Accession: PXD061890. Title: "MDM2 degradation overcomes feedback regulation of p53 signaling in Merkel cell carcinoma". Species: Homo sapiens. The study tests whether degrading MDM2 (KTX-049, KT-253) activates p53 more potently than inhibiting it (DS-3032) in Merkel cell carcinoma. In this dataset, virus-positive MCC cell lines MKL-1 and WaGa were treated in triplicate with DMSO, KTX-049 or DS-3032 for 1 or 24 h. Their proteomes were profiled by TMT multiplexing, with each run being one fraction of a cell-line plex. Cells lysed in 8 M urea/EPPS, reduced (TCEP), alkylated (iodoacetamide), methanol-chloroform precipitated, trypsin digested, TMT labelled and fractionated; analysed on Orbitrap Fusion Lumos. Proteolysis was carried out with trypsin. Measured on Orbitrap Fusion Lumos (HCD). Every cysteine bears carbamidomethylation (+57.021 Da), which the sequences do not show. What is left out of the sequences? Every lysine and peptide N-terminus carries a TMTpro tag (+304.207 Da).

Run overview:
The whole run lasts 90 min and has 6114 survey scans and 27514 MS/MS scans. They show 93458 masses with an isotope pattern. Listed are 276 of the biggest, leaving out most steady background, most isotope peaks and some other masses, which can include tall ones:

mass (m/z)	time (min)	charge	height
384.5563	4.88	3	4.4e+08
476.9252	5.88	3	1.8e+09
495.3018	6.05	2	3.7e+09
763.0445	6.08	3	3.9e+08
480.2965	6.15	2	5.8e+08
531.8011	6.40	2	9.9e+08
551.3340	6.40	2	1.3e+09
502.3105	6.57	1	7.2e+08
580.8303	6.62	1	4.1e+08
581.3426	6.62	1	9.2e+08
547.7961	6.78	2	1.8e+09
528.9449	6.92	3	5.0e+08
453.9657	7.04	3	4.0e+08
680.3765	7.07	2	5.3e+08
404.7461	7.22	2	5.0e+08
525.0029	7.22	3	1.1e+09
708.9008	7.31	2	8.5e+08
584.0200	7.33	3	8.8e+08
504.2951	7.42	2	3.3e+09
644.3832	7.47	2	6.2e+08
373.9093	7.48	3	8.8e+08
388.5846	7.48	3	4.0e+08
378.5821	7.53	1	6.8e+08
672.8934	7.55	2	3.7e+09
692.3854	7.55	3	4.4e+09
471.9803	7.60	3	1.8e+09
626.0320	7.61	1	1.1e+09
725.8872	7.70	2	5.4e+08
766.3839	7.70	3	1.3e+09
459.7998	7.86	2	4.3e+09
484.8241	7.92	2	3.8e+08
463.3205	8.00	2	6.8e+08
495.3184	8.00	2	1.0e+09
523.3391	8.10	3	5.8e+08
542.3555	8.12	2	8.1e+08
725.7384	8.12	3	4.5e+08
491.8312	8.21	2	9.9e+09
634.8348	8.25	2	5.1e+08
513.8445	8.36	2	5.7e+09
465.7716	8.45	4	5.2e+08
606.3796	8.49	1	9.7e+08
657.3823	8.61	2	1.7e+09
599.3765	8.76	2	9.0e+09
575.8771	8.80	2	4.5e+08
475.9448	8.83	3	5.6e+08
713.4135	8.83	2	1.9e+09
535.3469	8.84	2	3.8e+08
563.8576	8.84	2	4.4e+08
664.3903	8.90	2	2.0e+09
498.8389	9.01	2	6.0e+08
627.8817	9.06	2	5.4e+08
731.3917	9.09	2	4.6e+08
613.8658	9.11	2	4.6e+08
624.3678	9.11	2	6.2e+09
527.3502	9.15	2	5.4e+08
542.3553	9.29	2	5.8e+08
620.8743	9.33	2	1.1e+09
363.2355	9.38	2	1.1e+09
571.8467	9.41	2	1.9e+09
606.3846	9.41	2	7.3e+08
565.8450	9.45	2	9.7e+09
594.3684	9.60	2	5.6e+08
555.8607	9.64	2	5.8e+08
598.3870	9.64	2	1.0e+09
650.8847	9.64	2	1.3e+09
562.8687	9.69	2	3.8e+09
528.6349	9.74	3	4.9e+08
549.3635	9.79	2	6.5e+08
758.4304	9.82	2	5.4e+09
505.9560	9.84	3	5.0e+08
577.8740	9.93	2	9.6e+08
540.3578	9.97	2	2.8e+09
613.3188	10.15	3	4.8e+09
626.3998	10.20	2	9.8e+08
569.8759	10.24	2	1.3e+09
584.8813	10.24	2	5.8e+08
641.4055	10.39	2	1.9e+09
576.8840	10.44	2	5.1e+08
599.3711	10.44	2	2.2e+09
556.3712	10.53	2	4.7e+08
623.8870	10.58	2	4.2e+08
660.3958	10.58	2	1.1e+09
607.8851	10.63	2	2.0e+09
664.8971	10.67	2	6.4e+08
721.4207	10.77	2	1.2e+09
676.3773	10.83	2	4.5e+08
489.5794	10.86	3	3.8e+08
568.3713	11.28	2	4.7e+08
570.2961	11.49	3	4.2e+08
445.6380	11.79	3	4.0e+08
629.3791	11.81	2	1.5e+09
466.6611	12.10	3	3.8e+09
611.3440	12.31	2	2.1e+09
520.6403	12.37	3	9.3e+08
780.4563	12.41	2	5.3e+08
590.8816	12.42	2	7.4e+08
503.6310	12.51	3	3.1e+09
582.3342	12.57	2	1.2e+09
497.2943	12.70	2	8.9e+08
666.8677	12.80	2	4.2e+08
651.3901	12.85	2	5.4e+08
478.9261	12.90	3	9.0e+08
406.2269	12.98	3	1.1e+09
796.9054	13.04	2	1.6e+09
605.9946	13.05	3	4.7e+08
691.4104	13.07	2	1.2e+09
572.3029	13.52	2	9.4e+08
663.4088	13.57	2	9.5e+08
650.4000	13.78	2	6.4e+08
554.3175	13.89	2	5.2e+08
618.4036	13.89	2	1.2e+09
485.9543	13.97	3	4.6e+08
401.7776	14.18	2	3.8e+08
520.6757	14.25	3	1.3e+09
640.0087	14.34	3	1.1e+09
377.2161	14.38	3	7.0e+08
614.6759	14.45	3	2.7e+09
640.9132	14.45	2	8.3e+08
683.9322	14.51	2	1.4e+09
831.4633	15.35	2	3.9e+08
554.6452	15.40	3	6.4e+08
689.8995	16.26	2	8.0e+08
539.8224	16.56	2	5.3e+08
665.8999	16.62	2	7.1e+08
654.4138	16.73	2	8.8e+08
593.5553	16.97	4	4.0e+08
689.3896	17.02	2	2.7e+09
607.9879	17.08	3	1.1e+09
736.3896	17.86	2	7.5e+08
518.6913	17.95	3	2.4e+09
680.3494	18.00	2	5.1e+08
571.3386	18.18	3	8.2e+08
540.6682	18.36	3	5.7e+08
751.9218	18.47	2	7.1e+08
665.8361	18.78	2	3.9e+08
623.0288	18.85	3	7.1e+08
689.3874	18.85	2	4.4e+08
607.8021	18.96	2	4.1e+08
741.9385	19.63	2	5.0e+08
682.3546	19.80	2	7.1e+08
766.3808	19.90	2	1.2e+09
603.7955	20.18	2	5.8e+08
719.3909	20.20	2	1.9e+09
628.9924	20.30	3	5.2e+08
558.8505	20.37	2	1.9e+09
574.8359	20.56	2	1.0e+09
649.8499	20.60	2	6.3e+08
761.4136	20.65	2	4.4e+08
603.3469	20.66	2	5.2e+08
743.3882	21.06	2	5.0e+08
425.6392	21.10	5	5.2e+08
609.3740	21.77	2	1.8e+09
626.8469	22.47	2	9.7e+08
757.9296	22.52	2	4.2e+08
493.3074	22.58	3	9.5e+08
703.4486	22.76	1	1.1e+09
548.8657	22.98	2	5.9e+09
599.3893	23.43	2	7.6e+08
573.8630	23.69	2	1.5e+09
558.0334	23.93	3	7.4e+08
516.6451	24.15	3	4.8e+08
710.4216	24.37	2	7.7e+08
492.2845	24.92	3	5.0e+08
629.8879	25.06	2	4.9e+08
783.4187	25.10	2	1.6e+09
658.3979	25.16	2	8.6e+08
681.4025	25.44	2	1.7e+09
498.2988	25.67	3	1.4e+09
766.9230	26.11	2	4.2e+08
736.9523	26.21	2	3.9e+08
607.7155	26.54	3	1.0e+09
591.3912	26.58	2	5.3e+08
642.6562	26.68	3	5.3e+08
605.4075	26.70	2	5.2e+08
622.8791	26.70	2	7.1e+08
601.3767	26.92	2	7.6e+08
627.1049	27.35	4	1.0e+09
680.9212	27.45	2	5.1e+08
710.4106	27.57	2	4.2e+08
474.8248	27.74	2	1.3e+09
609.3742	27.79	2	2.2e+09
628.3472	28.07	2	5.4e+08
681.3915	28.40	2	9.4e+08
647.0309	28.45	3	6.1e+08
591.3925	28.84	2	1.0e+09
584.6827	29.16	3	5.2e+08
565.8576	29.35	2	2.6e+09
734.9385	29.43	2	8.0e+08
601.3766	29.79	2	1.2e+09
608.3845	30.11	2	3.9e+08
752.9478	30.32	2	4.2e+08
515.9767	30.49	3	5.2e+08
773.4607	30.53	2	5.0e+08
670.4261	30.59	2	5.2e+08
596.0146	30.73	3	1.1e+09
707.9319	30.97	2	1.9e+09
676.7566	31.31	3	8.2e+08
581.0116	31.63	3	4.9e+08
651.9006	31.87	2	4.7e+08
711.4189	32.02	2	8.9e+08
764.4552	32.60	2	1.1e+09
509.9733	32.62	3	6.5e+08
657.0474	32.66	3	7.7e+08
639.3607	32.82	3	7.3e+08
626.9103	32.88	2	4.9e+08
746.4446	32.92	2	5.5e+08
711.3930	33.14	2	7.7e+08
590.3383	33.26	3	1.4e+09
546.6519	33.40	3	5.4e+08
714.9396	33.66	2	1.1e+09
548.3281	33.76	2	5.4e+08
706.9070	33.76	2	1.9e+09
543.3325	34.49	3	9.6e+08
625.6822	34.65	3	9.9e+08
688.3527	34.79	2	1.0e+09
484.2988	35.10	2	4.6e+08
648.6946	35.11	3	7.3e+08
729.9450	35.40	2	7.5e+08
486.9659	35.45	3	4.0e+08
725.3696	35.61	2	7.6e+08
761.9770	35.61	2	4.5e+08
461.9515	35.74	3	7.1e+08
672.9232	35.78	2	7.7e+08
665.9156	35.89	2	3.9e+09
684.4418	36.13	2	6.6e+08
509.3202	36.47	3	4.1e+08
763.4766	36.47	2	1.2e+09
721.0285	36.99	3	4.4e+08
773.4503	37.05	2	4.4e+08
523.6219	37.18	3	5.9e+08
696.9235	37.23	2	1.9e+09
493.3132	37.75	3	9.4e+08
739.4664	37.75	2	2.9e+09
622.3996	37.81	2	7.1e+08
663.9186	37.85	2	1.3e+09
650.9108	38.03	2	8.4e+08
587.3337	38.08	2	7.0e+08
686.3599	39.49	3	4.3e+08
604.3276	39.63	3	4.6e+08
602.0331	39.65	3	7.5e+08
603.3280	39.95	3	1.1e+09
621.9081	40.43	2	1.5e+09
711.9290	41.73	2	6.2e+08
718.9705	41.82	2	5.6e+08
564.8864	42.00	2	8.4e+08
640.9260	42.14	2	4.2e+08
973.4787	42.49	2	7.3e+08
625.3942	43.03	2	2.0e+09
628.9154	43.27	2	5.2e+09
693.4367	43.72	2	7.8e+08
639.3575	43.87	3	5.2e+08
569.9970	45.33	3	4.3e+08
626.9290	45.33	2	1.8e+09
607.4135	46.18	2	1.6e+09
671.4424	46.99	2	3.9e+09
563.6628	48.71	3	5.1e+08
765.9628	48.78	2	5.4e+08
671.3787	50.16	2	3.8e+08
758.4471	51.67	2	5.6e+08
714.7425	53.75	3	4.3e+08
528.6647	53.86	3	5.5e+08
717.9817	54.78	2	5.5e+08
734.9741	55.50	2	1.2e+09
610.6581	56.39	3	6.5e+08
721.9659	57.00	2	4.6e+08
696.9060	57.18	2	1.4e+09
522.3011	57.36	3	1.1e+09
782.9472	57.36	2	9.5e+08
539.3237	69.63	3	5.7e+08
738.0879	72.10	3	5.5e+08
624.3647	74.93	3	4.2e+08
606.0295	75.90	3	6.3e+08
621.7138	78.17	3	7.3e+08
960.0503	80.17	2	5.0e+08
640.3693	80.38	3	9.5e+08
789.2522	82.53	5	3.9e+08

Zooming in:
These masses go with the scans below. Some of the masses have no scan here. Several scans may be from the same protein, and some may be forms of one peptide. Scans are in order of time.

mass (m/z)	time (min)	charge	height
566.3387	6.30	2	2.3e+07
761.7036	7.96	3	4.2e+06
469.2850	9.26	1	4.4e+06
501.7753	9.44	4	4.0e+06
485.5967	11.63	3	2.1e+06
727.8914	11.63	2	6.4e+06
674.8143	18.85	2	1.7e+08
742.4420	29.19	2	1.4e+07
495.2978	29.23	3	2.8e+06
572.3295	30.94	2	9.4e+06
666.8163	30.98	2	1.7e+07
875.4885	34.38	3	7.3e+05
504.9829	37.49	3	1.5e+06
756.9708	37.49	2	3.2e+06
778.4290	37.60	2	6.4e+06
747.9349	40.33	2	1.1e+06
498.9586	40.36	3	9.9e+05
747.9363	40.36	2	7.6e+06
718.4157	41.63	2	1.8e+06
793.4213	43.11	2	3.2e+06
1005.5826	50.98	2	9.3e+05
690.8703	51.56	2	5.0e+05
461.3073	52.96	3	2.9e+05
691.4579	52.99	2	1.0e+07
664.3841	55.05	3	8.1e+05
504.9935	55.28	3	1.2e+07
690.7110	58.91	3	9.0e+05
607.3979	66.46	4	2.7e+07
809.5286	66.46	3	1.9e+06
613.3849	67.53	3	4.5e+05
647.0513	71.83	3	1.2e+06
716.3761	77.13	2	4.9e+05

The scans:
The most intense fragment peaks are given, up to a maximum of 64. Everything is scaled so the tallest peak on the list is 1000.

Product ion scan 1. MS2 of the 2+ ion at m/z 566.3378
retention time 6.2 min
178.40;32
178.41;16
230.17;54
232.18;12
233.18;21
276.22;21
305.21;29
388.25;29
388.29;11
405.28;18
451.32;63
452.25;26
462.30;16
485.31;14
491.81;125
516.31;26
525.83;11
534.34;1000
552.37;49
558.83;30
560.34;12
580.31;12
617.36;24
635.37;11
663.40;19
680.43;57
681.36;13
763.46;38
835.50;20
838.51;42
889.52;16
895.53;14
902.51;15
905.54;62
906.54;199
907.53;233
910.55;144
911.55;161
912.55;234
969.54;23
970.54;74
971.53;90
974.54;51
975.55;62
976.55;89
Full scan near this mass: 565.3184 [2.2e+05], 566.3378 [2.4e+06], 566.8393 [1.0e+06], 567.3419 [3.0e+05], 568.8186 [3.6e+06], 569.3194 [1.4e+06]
Matched peaks: nothing assigned
Proposed peptide: not identified

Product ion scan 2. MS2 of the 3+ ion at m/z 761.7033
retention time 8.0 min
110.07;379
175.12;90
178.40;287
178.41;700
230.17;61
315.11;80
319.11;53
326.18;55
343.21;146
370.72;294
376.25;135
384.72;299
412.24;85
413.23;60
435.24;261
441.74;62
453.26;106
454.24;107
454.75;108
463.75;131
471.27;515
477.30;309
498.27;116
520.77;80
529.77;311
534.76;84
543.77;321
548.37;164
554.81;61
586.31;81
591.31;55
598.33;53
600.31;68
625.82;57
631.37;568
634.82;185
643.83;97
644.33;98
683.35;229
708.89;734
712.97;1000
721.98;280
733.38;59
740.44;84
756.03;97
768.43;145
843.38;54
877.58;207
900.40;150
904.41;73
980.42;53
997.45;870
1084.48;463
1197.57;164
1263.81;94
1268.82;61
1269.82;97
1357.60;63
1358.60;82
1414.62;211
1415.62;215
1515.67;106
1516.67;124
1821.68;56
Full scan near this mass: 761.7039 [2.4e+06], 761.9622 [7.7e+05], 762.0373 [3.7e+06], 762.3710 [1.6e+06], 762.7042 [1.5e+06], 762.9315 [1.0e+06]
Matched peaks: immonium H at 110.07 | y1 at 175.12 | PGC internal at 315.11 | TGC internal at 319.11 | y3-NH3 at 326.18 | y3 at 343.21 | b1 at 376.25 | b5++ at 384.72 | b6++ at 435.24 | y4-H2O at 453.26 | y4-NH3 at 454.24 | b7-H2O++ at 454.75 | b7++ at 463.75 | y4 at 471.27 | b2 at 477.30 | b8-H2O++ at 534.76 | b8++ at 543.77 | b9-H2O++ at 591.31 | b9++ at 600.31 | b4 at 631.37 | b10-H2O++ at 634.82 | b10++ at 643.83 | b10++ isotope at 644.33 | y6 at 683.35 | a5 at 740.44 | prec-NH3+++ at 756.03 | b5 at 768.43 | y7 at 843.38 | y8 at 900.40 | y9-NH3 at 980.42 | y9 at 997.45 | y10 at 1084.48 | y11 at 1197.57 | y12 at 1357.60 | y12 isotope at 1358.60 | y13 at 1414.62 | y13 isotope at 1415.62 | y14 at 1515.67 | y14 isotope at 1516.67
Proposed peptide: ATPGHTGCLSPGCPDQPAR
P(correct): 0.99
Source protein: PIDD1 alternative open reading frame protein (PIDD1, C0HMD6)

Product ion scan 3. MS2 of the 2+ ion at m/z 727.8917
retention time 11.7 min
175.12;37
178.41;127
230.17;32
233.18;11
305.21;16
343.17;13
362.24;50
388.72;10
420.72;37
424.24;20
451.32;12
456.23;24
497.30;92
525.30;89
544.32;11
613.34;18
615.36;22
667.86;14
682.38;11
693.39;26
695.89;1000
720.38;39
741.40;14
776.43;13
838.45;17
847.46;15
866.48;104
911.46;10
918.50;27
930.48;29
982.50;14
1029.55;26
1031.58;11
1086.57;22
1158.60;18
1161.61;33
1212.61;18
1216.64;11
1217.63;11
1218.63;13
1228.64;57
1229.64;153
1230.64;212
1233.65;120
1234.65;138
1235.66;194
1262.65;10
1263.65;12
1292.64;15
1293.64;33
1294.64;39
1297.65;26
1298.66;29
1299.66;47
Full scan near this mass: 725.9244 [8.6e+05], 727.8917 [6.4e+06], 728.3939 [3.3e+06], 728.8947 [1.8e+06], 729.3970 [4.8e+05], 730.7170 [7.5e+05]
Matched peaks: y1 at 175.12 | whole tag at 305.21 | y3-NH3 at 343.17 | b1 at 362.24 | a2 at 497.30 | b2 at 525.30 | y5 at 544.32 | y6 at 615.36 | b4 at 693.39 | prec-CH4SO++ at 695.89 | b5-CH4SO at 776.43 | b6-CH4SO at 847.46 | y9-CH4SO at 866.48 | b6 at 911.46 | b7-CH4SO at 918.50 | y9 at 930.48 | b7 at 982.50 | y10-CH4SO at 1029.55 | b8-CH4SO at 1031.58 | b10-H2O at 1262.65 | b10-H2O isotope at 1263.65
Proposed peptide: GYPAM[Oxidation]AAINAR
P(correct): 0.90
Source protein: Protein disulfide-isomerase A6 (PDIA6, Q15084)

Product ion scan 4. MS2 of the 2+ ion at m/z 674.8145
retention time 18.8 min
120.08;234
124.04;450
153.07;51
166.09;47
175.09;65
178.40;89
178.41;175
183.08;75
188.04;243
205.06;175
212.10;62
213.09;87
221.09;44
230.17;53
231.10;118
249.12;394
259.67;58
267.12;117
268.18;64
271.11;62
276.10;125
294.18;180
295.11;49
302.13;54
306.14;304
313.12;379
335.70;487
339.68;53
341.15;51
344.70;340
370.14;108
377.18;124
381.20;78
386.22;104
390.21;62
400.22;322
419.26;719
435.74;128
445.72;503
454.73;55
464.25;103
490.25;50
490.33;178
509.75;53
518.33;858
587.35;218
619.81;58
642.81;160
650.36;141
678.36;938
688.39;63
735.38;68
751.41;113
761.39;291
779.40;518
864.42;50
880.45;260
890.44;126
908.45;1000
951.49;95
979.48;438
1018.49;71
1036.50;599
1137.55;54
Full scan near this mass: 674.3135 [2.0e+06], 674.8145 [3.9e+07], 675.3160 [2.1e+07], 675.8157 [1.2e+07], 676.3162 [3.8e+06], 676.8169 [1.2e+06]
Matched peaks: immonium F at 120.08 | y1 at 166.09 | GM[Oxidation] internal at 205.06 | TE-H2O internal at 213.09 | TE internal at 231.10 | y2-CH4SO at 249.12 | AGM[Oxidation] internal at 276.10 | y2-H2O at 295.11 | TEA internal at 302.13 | y3-CH4SO at 306.14 | y2 at 313.12 | y3 at 370.14 | y4-CH4SO at 377.18 | b1 at 419.26 | a2 at 490.33 | b2 at 518.33 | prec-CH4SO++ at 642.81 | a3 at 650.36 | b3 at 678.36 | a4 at 751.41 | b4-H2O at 761.39 | b4 at 779.40 | a5 at 880.45 | b5-H2O at 890.44 | b5 at 908.45 | a6 at 951.49 | b6 at 979.48 | b7-H2O at 1018.49 | b7 at 1036.50
Proposed peptide: NVCTEAGM[Oxidation]F
P(correct): 0.99
Source protein: 26S proteasome regulatory subunit 10B (PSMC6, P62333)

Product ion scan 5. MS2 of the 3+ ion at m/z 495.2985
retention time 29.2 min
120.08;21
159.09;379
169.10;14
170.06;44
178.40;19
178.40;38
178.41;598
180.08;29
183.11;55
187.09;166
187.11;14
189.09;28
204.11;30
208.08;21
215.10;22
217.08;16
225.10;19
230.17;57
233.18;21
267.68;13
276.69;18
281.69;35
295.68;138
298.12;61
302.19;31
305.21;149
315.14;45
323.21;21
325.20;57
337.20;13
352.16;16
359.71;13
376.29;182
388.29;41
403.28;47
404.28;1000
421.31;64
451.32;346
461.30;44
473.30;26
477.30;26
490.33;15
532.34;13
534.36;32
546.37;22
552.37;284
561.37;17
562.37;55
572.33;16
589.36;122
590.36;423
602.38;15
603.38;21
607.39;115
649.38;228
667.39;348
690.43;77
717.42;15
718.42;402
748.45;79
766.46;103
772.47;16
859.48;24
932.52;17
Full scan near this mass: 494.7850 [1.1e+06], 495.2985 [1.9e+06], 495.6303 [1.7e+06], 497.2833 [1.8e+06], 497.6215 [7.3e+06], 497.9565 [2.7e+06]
Matched peaks: immonium W at 159.09 | VD-CO internal at 187.11 | DT-CO internal at 189.09 | VD internal at 215.10 | DT internal at 217.08 | y2-H2O++ at 267.68 | y2++ at 276.69 | whole tag at 305.21 | WQ internal at 315.14 | y3-H2O++ at 325.20 | a1 at 376.29 | b1 at 404.28 | y1 at 451.32 | y2-H2O at 534.36 | y2 at 552.37 | a2 at 562.37 | b2 at 590.36 | y3-H2O at 649.38 | y3 at 667.39 | a3 at 690.43 | b3 at 718.42 | y4-H2O at 748.45 | y4 at 766.46 | b5 at 932.52
Proposed peptide: VWQVDTK
P(correct): 0.99
Source protein: Angio-associated migratory cell protein (AAMP, Q13685)

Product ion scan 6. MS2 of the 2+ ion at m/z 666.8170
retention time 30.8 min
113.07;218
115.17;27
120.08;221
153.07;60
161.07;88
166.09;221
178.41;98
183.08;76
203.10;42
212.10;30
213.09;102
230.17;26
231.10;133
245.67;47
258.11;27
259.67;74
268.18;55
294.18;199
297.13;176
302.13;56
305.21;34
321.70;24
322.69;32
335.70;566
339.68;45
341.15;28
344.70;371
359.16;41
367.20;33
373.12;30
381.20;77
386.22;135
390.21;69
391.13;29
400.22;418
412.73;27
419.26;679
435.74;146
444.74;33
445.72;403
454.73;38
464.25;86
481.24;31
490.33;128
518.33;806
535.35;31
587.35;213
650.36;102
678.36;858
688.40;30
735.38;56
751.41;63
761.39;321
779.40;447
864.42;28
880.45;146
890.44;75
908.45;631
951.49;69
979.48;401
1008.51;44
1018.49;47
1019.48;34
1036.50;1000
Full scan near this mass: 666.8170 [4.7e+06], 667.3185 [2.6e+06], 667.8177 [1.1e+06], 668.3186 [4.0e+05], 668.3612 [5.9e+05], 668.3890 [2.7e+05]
Compared with scan 4, the neutral mass is about 15.99 Da lighter. The peaks in common include scan 4's b1, b2, b3, b4, b5, b6, b7 and y1. Shifted by that mass: that scan's y2 to 297.13.
Matched peaks: immonium F at 120.08 | y1 at 166.09 | TE-CO internal at 203.10 | TE-H2O internal at 213.09 | TE internal at 231.10 | EAG internal at 258.11 | y2 at 297.13 | TEA internal at 302.13 | whole tag at 305.21 | TEAG internal at 359.16 | CTE-H2O internal at 373.12 | CTE internal at 391.13 | b1 at 419.26 | a2 at 490.33 | b2 at 518.33 | a3 at 650.36 | b3 at 678.36 | a4 at 751.41 | b4-H2O at 761.39 | b4 at 779.40 | a5 at 880.45 | b5-H2O at 890.44 | b5 at 908.45 | a6 at 951.49 | b6 at 979.48 | a7 at 1008.51 | b7-H2O at 1018.49 | b7-NH3 at 1019.48 | b7 at 1036.50
Proposed peptide: NVCTEAGMF
P(correct): 0.99
Source protein: 26S proteasome regulatory subunit 10B (PSMC6, P62333)

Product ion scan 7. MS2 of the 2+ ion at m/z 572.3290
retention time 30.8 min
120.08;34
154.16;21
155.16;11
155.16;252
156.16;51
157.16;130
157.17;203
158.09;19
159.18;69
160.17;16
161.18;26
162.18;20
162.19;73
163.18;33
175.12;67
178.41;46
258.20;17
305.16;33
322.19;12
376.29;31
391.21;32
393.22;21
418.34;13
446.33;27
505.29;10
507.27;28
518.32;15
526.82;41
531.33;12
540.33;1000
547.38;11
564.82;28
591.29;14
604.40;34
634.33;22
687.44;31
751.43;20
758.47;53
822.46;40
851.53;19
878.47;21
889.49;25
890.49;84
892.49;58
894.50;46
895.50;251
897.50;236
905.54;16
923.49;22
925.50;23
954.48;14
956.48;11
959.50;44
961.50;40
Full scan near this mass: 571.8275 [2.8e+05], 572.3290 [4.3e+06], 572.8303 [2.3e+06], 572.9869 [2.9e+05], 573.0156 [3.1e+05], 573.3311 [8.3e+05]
Matched peaks: immonium F at 120.08 | y1-NH3 at 158.09 | y1 at 175.12 | y2-NH3 at 305.16 | y2 at 322.19 | y3 at 393.22 | b2 at 505.29 | b4 at 751.43 | b5 at 822.46
Proposed peptide: EAFVAFR
P(correct): 0.60
Source protein: Isoform 2 of Zinc finger protein 875 (ZNF875, P10072-2), if the peptide is right

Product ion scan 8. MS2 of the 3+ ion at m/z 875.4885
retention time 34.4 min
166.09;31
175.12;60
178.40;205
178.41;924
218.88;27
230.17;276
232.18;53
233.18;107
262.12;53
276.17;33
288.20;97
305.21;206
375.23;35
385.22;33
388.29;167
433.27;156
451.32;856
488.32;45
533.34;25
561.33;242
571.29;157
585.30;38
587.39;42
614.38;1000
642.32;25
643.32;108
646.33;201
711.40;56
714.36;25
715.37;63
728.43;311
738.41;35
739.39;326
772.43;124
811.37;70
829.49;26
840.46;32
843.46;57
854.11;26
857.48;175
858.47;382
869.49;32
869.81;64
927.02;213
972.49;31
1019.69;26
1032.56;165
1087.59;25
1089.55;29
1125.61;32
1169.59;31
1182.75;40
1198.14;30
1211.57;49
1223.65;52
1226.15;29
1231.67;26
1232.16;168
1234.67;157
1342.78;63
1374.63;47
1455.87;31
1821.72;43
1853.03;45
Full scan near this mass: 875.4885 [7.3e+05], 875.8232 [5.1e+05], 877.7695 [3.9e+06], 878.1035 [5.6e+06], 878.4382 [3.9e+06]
Matched peaks: y1 at 175.12 | y2 at 276.17 | whole tag at 305.21 | y3 at 375.23 | b1 at 433.27 | y4 at 488.32 | a2 at 533.34 | b2 at 561.33 | y5 at 587.39 | b4 at 772.43 | b5 at 869.49 | prec-NH3+++ at 869.81 | y13++ at 927.02 | y6 at 1019.69 | y15++ at 1032.56 | y16-H2O++ at 1087.59 | b14++ at 1125.61 | b8 at 1169.59 | y7 at 1182.75 | y8 at 1342.78 | y9 at 1455.87 | y13 at 1853.03
Proposed peptide: QQPNPGNELCYKVIVTR
P(correct): 0.99
Source protein: Tubulin--tyrosine ligase-like protein 12 (TTLL12, Q14166)

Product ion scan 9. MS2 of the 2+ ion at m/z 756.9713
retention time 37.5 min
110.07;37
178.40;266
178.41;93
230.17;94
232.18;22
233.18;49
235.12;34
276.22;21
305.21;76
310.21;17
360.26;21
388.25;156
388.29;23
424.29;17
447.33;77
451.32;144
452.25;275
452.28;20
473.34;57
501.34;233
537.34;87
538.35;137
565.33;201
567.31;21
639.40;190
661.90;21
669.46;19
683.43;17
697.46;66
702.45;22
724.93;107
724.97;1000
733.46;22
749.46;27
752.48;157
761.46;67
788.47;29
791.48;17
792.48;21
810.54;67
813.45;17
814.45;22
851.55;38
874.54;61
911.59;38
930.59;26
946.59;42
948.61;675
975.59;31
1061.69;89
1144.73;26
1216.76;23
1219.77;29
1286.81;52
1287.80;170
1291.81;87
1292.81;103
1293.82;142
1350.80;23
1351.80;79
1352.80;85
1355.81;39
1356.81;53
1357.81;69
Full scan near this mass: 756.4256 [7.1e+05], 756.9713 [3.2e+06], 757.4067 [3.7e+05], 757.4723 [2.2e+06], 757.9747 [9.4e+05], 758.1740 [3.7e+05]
Matched peaks: whole tag at 305.21 | IPV internal at 310.21 | y1 at 451.32 | b1 at 452.25 | b2-CH4SO at 501.34 | a2 at 537.34 | y2 at 538.35 | b2 at 565.33 | y3 at 639.40 | b4-CH4SO at 697.46 | prec-CH4SO++ at 724.97 | a4 at 733.46 | y4 at 752.48 | b4 at 761.46 | b5-CH4SO at 810.54 | y5 at 851.55 | b5 at 874.54 | b6-CH4SO at 911.59 | y6-H2O at 930.59 | y6 at 948.61 | b6 at 975.59 | y7 at 1061.69
Proposed peptide: M[Oxidation]IPVLTSK
P(correct): 0.99
Source protein: Calcium-transporting ATPase type 2C member 1 (ATP2C1, P98194)

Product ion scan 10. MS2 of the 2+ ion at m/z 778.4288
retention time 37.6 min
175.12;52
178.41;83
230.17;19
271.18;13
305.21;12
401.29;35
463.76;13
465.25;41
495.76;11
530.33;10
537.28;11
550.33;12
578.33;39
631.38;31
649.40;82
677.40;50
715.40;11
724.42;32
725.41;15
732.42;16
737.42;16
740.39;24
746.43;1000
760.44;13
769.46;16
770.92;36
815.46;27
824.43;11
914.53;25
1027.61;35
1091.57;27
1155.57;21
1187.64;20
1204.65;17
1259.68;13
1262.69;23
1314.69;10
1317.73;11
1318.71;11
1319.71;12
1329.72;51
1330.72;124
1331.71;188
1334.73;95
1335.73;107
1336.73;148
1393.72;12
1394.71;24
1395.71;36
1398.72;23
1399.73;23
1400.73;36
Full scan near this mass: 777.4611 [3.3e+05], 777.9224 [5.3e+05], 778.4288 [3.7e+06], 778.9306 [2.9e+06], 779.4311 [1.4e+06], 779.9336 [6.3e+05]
Matched peaks: y1 at 175.12 | y2-NH3 at 271.18 | whole tag at 305.21 | y3 at 401.29 | b1 at 465.25 | y4 at 530.33 | a2 at 550.33 | b2 at 578.33 | y5 at 631.38 | a3 at 649.40 | b3 at 677.40 | y6-NH3 at 715.40 | y6 at 732.42 | prec-CH4SO++ at 746.43 | b4-CH4SO at 760.44 | y7-CH4SO at 815.46 | b4 at 824.43 | y8-CH4SO at 914.53 | y9-CH4SO at 1027.61 | b7-CH4SO at 1091.57 | b7 at 1155.57 | b8-CH4SO at 1204.65
Proposed peptide: CLVM[Oxidation]TTEILR
P(correct): 0.98
Source protein: Exosome RNA helicase MTR4 (MTREX, P42285)

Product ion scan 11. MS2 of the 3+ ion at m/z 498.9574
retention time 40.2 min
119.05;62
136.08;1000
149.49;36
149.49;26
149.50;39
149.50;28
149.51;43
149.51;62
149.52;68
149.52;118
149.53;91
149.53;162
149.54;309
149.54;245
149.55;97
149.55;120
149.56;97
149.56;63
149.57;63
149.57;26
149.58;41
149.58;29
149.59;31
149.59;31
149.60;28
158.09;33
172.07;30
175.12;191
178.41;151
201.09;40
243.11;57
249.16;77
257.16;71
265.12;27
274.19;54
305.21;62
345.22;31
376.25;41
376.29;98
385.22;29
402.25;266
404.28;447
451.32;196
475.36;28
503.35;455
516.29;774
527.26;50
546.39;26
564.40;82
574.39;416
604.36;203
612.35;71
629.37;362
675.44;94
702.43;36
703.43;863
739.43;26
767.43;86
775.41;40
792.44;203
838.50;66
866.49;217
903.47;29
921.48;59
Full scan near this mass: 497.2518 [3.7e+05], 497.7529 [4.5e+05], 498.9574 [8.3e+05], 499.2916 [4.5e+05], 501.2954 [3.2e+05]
Matched peaks: immonium Y at 136.08 | y1-NH3 at 158.09 | NG internal at 172.07 | y1 at 175.12 | AE internal at 201.09 | NGA internal at 243.11 | y2-NH3 at 257.16 | y2 at 274.19 | whole tag at 305.21 | y3 at 345.22 | a1 at 376.29 | y4-NH3 at 385.22 | y4 at 402.25 | b1 at 404.28 | a2 at 475.36 | b2 at 503.35 | y5 at 516.29 | a3 at 546.39 | b3 at 574.39 | y6-NH3 at 612.35 | y6 at 629.37 | a4 at 675.44 | b4 at 703.43 | y7-NH3 at 775.41 | y7 at 792.44 | a5 at 838.50 | b5 at 866.49 | y8-H2O at 903.47 | y8 at 921.48
Proposed peptide: VVAEYLNGAVR
P(correct): 0.99
Source protein: Isoform 4 of Large ribosomal subunit protein mL43 (MRPL43, Q8N983-4) (or a close relative)

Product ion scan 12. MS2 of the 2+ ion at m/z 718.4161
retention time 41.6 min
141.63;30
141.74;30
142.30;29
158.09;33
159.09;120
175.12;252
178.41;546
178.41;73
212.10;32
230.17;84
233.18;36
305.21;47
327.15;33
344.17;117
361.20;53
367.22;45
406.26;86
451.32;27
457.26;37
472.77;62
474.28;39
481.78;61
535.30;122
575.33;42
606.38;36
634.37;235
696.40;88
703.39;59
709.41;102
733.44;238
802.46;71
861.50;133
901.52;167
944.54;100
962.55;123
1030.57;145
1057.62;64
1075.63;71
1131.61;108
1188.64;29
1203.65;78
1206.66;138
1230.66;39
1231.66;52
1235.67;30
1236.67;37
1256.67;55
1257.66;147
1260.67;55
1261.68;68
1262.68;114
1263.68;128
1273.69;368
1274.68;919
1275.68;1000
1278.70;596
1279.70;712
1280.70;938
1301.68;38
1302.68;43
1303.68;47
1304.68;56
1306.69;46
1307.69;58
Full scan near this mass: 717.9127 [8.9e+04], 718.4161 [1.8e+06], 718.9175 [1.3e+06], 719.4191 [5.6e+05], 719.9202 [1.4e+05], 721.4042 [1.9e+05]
Matched peaks: y1-NH3 at 158.09 | immonium W at 159.09 | y1 at 175.12 | whole tag at 305.21 | y2-NH3 at 344.17 | y2 at 361.20 | b1 at 406.26 | y3-NH3 at 457.26 | y3 at 474.28 | b2 at 535.30 | y4 at 575.33 | a3 at 606.38 | b3 at 634.37 | y5 at 703.39 | prec-H2O++ at 709.41 | b4 at 733.44 | y6 at 802.46 | b5 at 861.50 | y7 at 901.52 | b6-H2O at 944.54 | b6 at 962.55 | y8 at 1030.57 | b7-H2O at 1057.62 | b7 at 1075.63
Proposed peptide: TEVVQTLWR
P(correct): 0.99
Source protein: Ribosome assembly protein METTL17, mitochondrial (METTL17, Q9H7H0)

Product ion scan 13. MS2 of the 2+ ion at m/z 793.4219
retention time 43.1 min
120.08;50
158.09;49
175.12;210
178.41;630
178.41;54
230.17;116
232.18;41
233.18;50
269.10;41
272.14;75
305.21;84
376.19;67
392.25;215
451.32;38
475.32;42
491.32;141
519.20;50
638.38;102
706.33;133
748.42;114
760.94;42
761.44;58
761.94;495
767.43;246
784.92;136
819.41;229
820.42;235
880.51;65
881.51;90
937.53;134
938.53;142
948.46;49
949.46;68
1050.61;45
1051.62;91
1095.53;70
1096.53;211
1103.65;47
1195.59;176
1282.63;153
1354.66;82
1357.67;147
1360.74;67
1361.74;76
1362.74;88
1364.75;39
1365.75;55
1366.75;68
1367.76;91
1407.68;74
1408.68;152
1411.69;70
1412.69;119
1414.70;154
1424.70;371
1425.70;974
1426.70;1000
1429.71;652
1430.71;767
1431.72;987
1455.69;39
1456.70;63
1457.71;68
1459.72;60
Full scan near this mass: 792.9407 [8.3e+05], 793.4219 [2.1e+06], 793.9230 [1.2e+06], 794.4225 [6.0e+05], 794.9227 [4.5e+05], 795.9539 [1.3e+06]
Matched peaks: immonium F at 120.08 | y1-NH3 at 158.09 | y1 at 175.12 | y2-NH3 at 272.14 | whole tag at 305.21 | y3 at 376.19 | b1 at 392.25 | b2 at 491.32 | y4-NH3 at 519.20 | b3 at 638.38 | y6 at 706.33 | b4 at 767.43 | y7 at 819.41 | y7 isotope at 820.42 | b5 at 880.51 | b6 at 937.53 | b6 isotope at 938.53 | y8 at 948.46 | b7 at 1050.61 | y9 at 1095.53
Proposed peptide: SVFEIGLCSNR
P(correct): 0.99
Source protein: Calcium-transporting ATPase type 2C member 1 (ATP2C1, P98194)

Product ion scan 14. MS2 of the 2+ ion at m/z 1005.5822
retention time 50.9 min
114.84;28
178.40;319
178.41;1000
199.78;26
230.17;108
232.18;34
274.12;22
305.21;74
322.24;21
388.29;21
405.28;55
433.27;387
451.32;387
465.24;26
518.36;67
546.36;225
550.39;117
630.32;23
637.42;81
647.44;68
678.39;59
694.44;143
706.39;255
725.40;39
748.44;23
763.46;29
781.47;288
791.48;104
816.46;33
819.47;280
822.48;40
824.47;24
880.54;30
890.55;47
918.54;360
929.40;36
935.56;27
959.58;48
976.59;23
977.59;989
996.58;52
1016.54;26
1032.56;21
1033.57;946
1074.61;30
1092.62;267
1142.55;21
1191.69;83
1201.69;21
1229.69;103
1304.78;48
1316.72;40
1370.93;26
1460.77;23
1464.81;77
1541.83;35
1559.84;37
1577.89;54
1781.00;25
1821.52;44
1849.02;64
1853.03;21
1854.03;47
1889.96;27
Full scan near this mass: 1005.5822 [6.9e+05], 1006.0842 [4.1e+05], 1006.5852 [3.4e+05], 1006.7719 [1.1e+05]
Matched peaks: IC internal at 274.12 | whole tag at 305.21 | a1 at 405.28 | b1 at 433.27 | y1 at 451.32 | a2 at 518.36 | b2 at 546.36 | y2 at 550.39 | y3 at 637.42 | a3 at 678.39 | y4 at 694.44 | b3 at 706.39 | y5-H2O at 763.46 | y5 at 781.47 | a4 at 791.48 | b4 at 819.47 | y6 at 880.54 | a5 at 890.55 | b5 at 918.54 | y7-H2O at 959.58 | y7 at 977.59 | prec-H2O++ at 996.58 | b6-NH3 at 1016.54 | b6 at 1033.57 | y8-H2O at 1074.61 | y8 at 1092.62 | y9 at 1191.69 | a8 at 1201.69 | b8 at 1229.69 | y10 at 1304.78 | b9 at 1316.72 | b11 at 1460.77 | y11 at 1464.81 | b12-H2O at 1541.83 | b12 at 1559.84 | y12 at 1577.89
Proposed peptide: QICLVDPVSGSVK
P(correct): 0.99
Source protein: Rab3 GTPase-activating protein non-catalytic subunit (RAB3GAP2, Q9H2M9)

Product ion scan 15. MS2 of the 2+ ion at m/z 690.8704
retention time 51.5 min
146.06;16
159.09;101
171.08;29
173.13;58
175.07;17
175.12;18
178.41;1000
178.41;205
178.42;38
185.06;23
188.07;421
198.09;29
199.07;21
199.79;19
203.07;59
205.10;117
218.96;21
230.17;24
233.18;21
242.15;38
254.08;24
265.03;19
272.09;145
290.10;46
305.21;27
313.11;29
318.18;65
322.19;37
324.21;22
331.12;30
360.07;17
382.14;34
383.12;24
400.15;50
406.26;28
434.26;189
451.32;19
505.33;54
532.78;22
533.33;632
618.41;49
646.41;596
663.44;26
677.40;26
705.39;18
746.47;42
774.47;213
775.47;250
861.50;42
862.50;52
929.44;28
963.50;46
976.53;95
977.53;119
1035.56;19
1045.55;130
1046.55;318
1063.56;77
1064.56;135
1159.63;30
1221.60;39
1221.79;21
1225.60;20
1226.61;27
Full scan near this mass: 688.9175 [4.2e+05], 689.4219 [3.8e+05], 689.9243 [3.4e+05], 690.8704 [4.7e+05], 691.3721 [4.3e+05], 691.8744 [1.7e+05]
Matched peaks: immonium W at 159.09 | SD-CO internal at 175.07 | SD-H2O internal at 185.06 | SD internal at 203.07 | y1 at 205.10 | IQ internal at 242.15 | SDS-H2O internal at 272.09 | SDS internal at 290.10 | whole tag at 305.21 | QSD-H2O internal at 313.11 | y2 at 318.18 | QSD internal at 331.12 | a1 at 406.26 | b1 at 434.26 | a2 at 505.33 | b2 at 533.33 | a3 at 618.41 | b3 at 646.41 | a4 at 746.47 | b4 at 774.47 | b5 at 861.50 | b6 at 976.53 | a7 at 1035.56 | b7-H2O at 1045.55 | b7 at 1063.56
Proposed peptide: EVIQSDSLW
P(correct): 0.99
Source protein: Protein disulfide-isomerase A6 (PDIA6, Q15084)

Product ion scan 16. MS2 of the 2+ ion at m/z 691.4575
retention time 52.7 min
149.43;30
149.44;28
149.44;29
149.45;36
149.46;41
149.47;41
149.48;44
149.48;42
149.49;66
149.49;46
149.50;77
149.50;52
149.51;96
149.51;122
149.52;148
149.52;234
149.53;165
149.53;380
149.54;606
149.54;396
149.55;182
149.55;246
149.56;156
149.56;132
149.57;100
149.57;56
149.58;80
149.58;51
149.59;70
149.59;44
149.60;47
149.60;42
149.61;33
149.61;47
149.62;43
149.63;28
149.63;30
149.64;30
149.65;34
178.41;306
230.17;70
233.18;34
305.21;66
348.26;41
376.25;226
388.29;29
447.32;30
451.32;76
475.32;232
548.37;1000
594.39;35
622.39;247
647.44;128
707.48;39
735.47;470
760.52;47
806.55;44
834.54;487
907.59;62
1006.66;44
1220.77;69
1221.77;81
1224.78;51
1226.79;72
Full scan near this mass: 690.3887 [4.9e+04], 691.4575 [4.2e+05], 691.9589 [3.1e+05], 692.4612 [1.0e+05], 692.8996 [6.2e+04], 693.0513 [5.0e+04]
Matched peaks: whole tag at 305.21 | a1 at 348.26 | b1 at 376.25 | a2 at 447.32 | y1 at 451.32 | b2 at 475.32 | y2 at 548.37 | a3 at 594.39 | b3 at 622.39 | y3 at 647.44 | a4 at 707.48 | b4 at 735.47 | y4 at 760.52 | a5 at 806.55 | b5 at 834.54 | y5 at 907.59 | y6 at 1006.66
Proposed peptide: AVFLVPK
P(correct): 0.99
Source protein: Rab3 GTPase-activating protein non-catalytic subunit (RAB3GAP2, Q9H2M9)

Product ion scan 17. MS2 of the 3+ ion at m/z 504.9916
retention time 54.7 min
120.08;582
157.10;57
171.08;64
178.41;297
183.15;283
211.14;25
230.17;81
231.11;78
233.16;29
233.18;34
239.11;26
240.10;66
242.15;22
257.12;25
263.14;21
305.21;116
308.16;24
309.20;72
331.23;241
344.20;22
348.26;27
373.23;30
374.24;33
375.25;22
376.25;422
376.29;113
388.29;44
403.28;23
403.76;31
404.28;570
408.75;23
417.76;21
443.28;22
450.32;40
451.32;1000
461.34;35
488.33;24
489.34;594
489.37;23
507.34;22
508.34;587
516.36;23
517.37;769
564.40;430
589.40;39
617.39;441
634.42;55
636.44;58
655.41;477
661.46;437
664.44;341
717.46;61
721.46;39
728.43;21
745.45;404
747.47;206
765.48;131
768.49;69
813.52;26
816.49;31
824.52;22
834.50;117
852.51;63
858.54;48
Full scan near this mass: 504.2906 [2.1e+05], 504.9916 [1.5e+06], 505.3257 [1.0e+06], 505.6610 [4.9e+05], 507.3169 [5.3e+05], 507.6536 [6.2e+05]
Matched peaks: immonium F at 120.08 | PI-CO internal at 183.15 | PI internal at 211.14 | whole tag at 305.21 | y3++ at 331.23 | a1 at 376.29 | b1 at 404.28 | y1 at 451.32 | a2 at 489.37 | b2 at 517.37 | y2 at 564.40 | a3 at 636.44 | y3 at 661.46 | b3 at 664.44 | b4-H2O at 747.47 | b4 at 765.48 | a5 at 824.52 | b5-H2O at 834.50 | b5 at 852.51
Proposed peptide: VIFTSPIK
P(correct): 0.99
Source protein: Exosome RNA helicase MTR4 (MTREX, P42285)
Looks chimeric with: AIQQLFGK [z=3] - b2 at 489.34 | y2 at 508.34 | b3 at 617.39 | y3 at 655.41 | b4 at 745.45 | y4 at 768.49 | b5 at 858.54

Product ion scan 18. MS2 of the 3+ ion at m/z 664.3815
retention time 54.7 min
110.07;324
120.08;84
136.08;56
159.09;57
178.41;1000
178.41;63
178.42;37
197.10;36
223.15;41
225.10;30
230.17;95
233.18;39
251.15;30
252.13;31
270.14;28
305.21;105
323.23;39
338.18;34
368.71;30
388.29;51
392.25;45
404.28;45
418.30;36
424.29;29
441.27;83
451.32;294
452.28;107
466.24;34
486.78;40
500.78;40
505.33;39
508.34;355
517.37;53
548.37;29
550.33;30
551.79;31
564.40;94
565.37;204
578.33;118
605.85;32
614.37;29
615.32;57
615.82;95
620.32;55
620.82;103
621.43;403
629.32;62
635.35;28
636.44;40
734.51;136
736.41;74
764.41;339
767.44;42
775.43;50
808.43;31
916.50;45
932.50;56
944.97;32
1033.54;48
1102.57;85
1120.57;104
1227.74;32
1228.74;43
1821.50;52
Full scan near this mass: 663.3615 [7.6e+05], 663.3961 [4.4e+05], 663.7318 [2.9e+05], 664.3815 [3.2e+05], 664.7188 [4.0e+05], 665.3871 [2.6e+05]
Matched peaks: immonium H at 110.07 | immonium W at 159.09 | SH-CO internal at 197.10 | HI-CO internal at 223.15 | SH internal at 225.10 | HI internal at 251.15 | PAT-H2O internal at 252.13 | PAT internal at 270.14 | whole tag at 305.21 | SHI internal at 338.18 | b1 at 392.25 | y1 at 451.32 | y2 at 508.34 | a2 at 550.33 | b2 at 578.33 | y9++ at 614.37 | b8-H2O++ at 620.32 | y3 at 621.43 | b8++ at 629.32 | y4 at 734.51 | a3 at 736.41 | b3 at 764.41 | b5 at 932.50 | b6 at 1033.54 | b7-H2O at 1102.57 | b7 at 1120.57 | y9 at 1227.74 | y9 isotope at 1228.74
Proposed peptide: SWWPATSHIIGK
P(correct): 0.99
Source protein: Methionine--tRNA ligase, mitochondrial (MARS2, Q96GW9)

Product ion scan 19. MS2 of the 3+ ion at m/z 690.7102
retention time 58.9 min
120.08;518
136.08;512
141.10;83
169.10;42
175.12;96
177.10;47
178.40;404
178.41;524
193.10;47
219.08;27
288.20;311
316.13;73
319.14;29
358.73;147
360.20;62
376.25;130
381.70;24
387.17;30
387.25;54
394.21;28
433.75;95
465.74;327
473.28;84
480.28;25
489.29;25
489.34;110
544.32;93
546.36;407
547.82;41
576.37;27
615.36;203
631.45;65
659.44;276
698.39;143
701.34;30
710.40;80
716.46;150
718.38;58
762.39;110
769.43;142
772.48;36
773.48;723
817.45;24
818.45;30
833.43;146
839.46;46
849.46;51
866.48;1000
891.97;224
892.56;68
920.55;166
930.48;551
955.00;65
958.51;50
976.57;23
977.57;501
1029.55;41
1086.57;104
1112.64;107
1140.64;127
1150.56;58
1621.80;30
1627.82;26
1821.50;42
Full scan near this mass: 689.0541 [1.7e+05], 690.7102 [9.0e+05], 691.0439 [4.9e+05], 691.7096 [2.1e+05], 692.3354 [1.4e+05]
Against scan 3, the neutral mass is about 615.34 Da heavier. Recurring here: scan 3's y1, y5, y6 and y9. Shifted by that mass: scan 3's b1 to 977.57 (b8 here), b2 to 1140.64 (b9 here).
Matched peaks: immonium F at 120.08 | immonium Y at 136.08 | PA-CO internal at 141.10 | PA internal at 169.10 | y1 at 175.12 | AM[Oxidation] internal at 219.08 | PAM[Oxidation] internal at 316.13 | GGFG internal at 319.14 | y3 at 360.20 | b1 at 376.25 | y7++ at 381.70 | PAM[Oxidation]A internal at 387.17 | y9-CH4SO++ at 433.75 | y9++ at 465.74 | y4 at 473.28 | b2 at 489.34 | y5 at 544.32 | b3 at 546.36 | y6 at 615.36 | a4 at 631.45 | b4 at 659.44 | y7-CH4SO at 698.39 | b5 at 716.46 | y7 at 762.39 | y8-CH4SO at 769.43 | b6 at 773.48 | y8 at 833.43 | y9-CH4SO at 866.48 | a7 at 892.56 | b7 at 920.55 | y9 at 930.48 | b8 at 977.57 | y10-CH4SO at 1029.55 | y11-CH4SO at 1086.57 | a9 at 1112.64 | b9 at 1140.64 | y11 at 1150.56
Proposed peptide: ALGIGGFGYPAM[Oxidation]AAINAR
P(correct): 0.99
Source protein: Protein disulfide-isomerase A6 (PDIA6, Q15084)

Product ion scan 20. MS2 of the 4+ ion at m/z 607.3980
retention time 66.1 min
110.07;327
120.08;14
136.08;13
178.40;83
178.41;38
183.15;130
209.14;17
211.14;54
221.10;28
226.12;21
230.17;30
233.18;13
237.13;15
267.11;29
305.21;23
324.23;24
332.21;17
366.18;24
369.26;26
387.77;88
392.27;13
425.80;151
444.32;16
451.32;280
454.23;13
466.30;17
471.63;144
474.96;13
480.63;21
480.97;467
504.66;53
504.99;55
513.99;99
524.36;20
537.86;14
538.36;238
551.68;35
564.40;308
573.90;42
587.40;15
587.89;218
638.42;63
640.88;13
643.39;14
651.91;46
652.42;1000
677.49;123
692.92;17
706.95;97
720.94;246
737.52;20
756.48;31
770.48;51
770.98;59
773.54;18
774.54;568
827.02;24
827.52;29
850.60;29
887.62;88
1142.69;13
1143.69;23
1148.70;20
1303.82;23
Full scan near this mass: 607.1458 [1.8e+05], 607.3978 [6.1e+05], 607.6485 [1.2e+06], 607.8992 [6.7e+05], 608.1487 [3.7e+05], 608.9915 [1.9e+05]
Matched peaks: immonium H at 110.07 | LP-CO internal at 183.15 | HV-CO internal at 209.14 | LP internal at 211.14 | PQ internal at 226.12 | HV internal at 237.13 | EH internal at 267.11 | whole tag at 305.21 | LPL internal at 324.23 | VEH internal at 366.18 | b1++ at 369.26 | y4++ at 387.77 | b2++ at 425.80 | y5++ at 444.32 | y1 at 451.32 | PQVE internal at 454.23 | b7+++ at 480.97 | b8+++ at 513.99 | b4++ at 538.36 | b9+++ at 551.68 | y2 at 564.40 | b5++ at 587.89 | b6++ at 652.42 | y3 at 677.49 | b7++ at 720.94 | b1 at 737.52 | b8++ at 770.48 | b8++ isotope at 770.98 | y4 at 774.54 | b9++ at 827.02 | b9++ isotope at 827.52 | b2 at 850.60 | y5 at 887.62 | b6 at 1303.82
Proposed peptide: KLPQVEHVLPLLK
P(correct): 0.99
Source protein: Exosome RNA helicase MTR4 (MTREX, P42285)

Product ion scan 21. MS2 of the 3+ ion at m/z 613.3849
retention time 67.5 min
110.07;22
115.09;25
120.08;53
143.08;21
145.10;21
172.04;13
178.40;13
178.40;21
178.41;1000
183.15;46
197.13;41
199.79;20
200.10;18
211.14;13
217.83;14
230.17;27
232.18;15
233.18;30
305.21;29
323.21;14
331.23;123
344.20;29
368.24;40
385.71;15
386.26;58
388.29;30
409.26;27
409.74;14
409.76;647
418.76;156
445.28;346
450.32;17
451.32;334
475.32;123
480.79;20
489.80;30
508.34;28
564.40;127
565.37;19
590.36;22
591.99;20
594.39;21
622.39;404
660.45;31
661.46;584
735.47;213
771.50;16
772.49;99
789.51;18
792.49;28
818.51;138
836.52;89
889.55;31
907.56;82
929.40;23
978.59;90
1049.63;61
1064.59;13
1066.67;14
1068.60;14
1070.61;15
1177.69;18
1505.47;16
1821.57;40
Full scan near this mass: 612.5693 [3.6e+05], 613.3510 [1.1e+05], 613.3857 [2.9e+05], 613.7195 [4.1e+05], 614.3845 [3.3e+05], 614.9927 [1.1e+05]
Matched peaks: AA-CO internal at 115.09 | immonium F at 120.08 | AA internal at 143.08 | PL-CO internal at 183.15 | AQ internal at 200.10 | PL internal at 211.14 | whole tag at 305.21 | y3++ at 331.23 | y1 at 451.32 | b2 at 475.32 | y2 at 564.40 | a3 at 594.39 | b3 at 622.39 | y3 at 661.46 | b4 at 735.47 | y4-H2O at 771.50 | y4-NH3 at 772.49 | y4 at 789.51 | b5-H2O at 818.51 | b5 at 836.52 | b6-H2O at 889.55 | b6 at 907.56 | b7 at 978.59 | b8 at 1049.63 | b9 at 1177.69
Proposed peptide: GLFLTAAAQPLK
P(correct): 0.99
Source protein: Triokinase/FMN cyclase (TKFC, Q3LXA3)

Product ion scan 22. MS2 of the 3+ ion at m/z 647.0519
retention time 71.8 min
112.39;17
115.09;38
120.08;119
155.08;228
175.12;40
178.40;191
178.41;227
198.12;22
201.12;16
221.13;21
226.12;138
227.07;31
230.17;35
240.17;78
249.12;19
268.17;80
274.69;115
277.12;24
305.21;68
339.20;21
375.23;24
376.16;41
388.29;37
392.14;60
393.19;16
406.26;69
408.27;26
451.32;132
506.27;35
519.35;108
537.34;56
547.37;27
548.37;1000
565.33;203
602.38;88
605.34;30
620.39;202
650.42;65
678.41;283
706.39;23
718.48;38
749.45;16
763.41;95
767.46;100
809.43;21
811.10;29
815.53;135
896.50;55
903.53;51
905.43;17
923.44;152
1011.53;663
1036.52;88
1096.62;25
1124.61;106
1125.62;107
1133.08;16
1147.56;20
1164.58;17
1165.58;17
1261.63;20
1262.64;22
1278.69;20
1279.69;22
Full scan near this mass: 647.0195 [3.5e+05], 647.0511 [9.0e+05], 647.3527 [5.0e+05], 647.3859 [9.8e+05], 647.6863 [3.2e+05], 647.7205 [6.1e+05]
Matched peaks: immonium F at 120.08 | PG internal at 155.08 | TF-CO internal at 221.13 | TF internal at 249.12 | IPG internal at 268.17 | y2++ at 274.69 | FE internal at 277.12 | whole tag at 305.21 | FED internal at 392.14 | b1 at 406.26 | y5++ at 408.27 | y1 at 451.32 | b2 at 519.35 | y2 at 548.37 | b3-H2O at 602.38 | b3 at 620.39 | y4 at 718.48 | b4-H2O at 749.45 | b4 at 767.46 | y5 at 815.53 | b5 at 896.50 | b6 at 1011.53 | a7 at 1096.62 | b7 at 1124.61 | b7 isotope at 1125.62 | b9 at 1278.69 | b9 isotope at 1279.69
Proposed peptide: TLTFEDIPGIPK
P(correct): 0.99
Source protein: T-box transcription factor TBX18 (TBX18, O95935)

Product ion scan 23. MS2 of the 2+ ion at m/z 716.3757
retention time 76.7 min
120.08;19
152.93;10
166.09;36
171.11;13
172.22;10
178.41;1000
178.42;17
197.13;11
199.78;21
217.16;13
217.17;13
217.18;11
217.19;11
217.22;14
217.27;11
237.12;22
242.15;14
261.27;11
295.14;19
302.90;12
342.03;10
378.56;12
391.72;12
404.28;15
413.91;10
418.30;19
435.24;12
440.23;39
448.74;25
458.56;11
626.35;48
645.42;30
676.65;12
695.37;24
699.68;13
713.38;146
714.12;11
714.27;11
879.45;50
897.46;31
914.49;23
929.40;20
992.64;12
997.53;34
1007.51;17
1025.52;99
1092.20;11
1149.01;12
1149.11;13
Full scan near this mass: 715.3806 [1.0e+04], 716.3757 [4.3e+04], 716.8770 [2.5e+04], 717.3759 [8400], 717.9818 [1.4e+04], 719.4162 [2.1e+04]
Matched peaks: nothing assigned
Proposed peptide: none found

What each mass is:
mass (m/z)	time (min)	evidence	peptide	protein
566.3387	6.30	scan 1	no label	-
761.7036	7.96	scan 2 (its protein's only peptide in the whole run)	ATPGHTGCLSPGCPDQPAR	PIDD1 (rests on one peptide)
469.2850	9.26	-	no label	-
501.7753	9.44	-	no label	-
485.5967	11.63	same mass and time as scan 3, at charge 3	GYPAM[Oxidation]AAINAR	PDIA6
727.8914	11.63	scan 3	GYPAM[Oxidation]AAINAR	PDIA6
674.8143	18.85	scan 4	NVCTEAGM[Oxidation]F	PSMC6
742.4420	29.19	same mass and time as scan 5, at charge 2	VWQVDTK	AAMP
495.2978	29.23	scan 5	VWQVDTK	AAMP
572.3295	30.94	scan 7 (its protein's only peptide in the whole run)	EAFVAFR (uncertain)	ZNF875, if the peptide is right (rests on one peptide)
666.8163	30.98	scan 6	NVCTEAGMF	PSMC6
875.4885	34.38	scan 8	QQPNPGNELCYKVIVTR	TTLL12
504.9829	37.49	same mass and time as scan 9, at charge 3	M[Oxidation]IPVLTSK	ATP2C1
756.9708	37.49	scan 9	M[Oxidation]IPVLTSK	ATP2C1
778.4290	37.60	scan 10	CLVM[Oxidation]TTEILR	MTREX
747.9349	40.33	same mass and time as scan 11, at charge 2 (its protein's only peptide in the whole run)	VVAEYLNGAVR	MRPL43 (or a close relative) (rests on one peptide)
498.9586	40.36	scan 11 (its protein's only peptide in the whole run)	VVAEYLNGAVR	MRPL43 (or a close relative) (rests on one peptide)
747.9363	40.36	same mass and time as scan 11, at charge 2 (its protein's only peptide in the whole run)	VVAEYLNGAVR	MRPL43 (or a close relative) (rests on one peptide)
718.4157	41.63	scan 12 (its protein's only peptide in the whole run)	TEVVQTLWR	METTL17 (rests on one peptide)
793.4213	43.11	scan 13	SVFEIGLCSNR	ATP2C1
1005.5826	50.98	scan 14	QICLVDPVSGSVK	RAB3GAP2
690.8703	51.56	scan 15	EVIQSDSLW	PDIA6
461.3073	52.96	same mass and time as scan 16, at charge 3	AVFLVPK	RAB3GAP2
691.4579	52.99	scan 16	AVFLVPK	RAB3GAP2
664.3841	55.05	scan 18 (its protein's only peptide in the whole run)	SWWPATSHIIGK	MARS2 (rests on one peptide)
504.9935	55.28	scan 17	VIFTSPIK	MTREX
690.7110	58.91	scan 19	ALGIGGFGYPAM[Oxidation]AAINAR	PDIA6
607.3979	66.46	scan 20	KLPQVEHVLPLLK	MTREX
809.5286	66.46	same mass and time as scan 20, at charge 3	KLPQVEHVLPLLK	MTREX
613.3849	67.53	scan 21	GLFLTAAAQPLK	TKFC
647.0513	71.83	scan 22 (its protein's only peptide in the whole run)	TLTFEDIPGIPK	TBX18 (rests on one peptide)
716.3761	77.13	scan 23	no label	-

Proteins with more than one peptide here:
- Scans 3, 15 and 19: 3 peptides of Protein disulfide-isomerase A6 (PDIA6, Q15084). These scans cover residues 38-46 and 348-365 of its 440 residues.
- Scans 9 and 13: 2 peptides of Calcium-transporting ATPase type 2C member 1 (ATP2C1, P98194). These scans cover residues 17-24 and 832-842 of its 919 residues.
- Scans 10, 17 and 20: 3 peptides of Exosome RNA helicase MTR4 (MTREX, P42285). These scans cover residues 185-192, 224-233 and 437-449 of its 1042 residues.
- Scans 14 and 16: 2 peptides of Rab3 GTPase-activating protein non-catalytic subunit (RAB3GAP2, Q9H2M9). These scans cover residues 97-103 and 521-533 of its 1393 residues.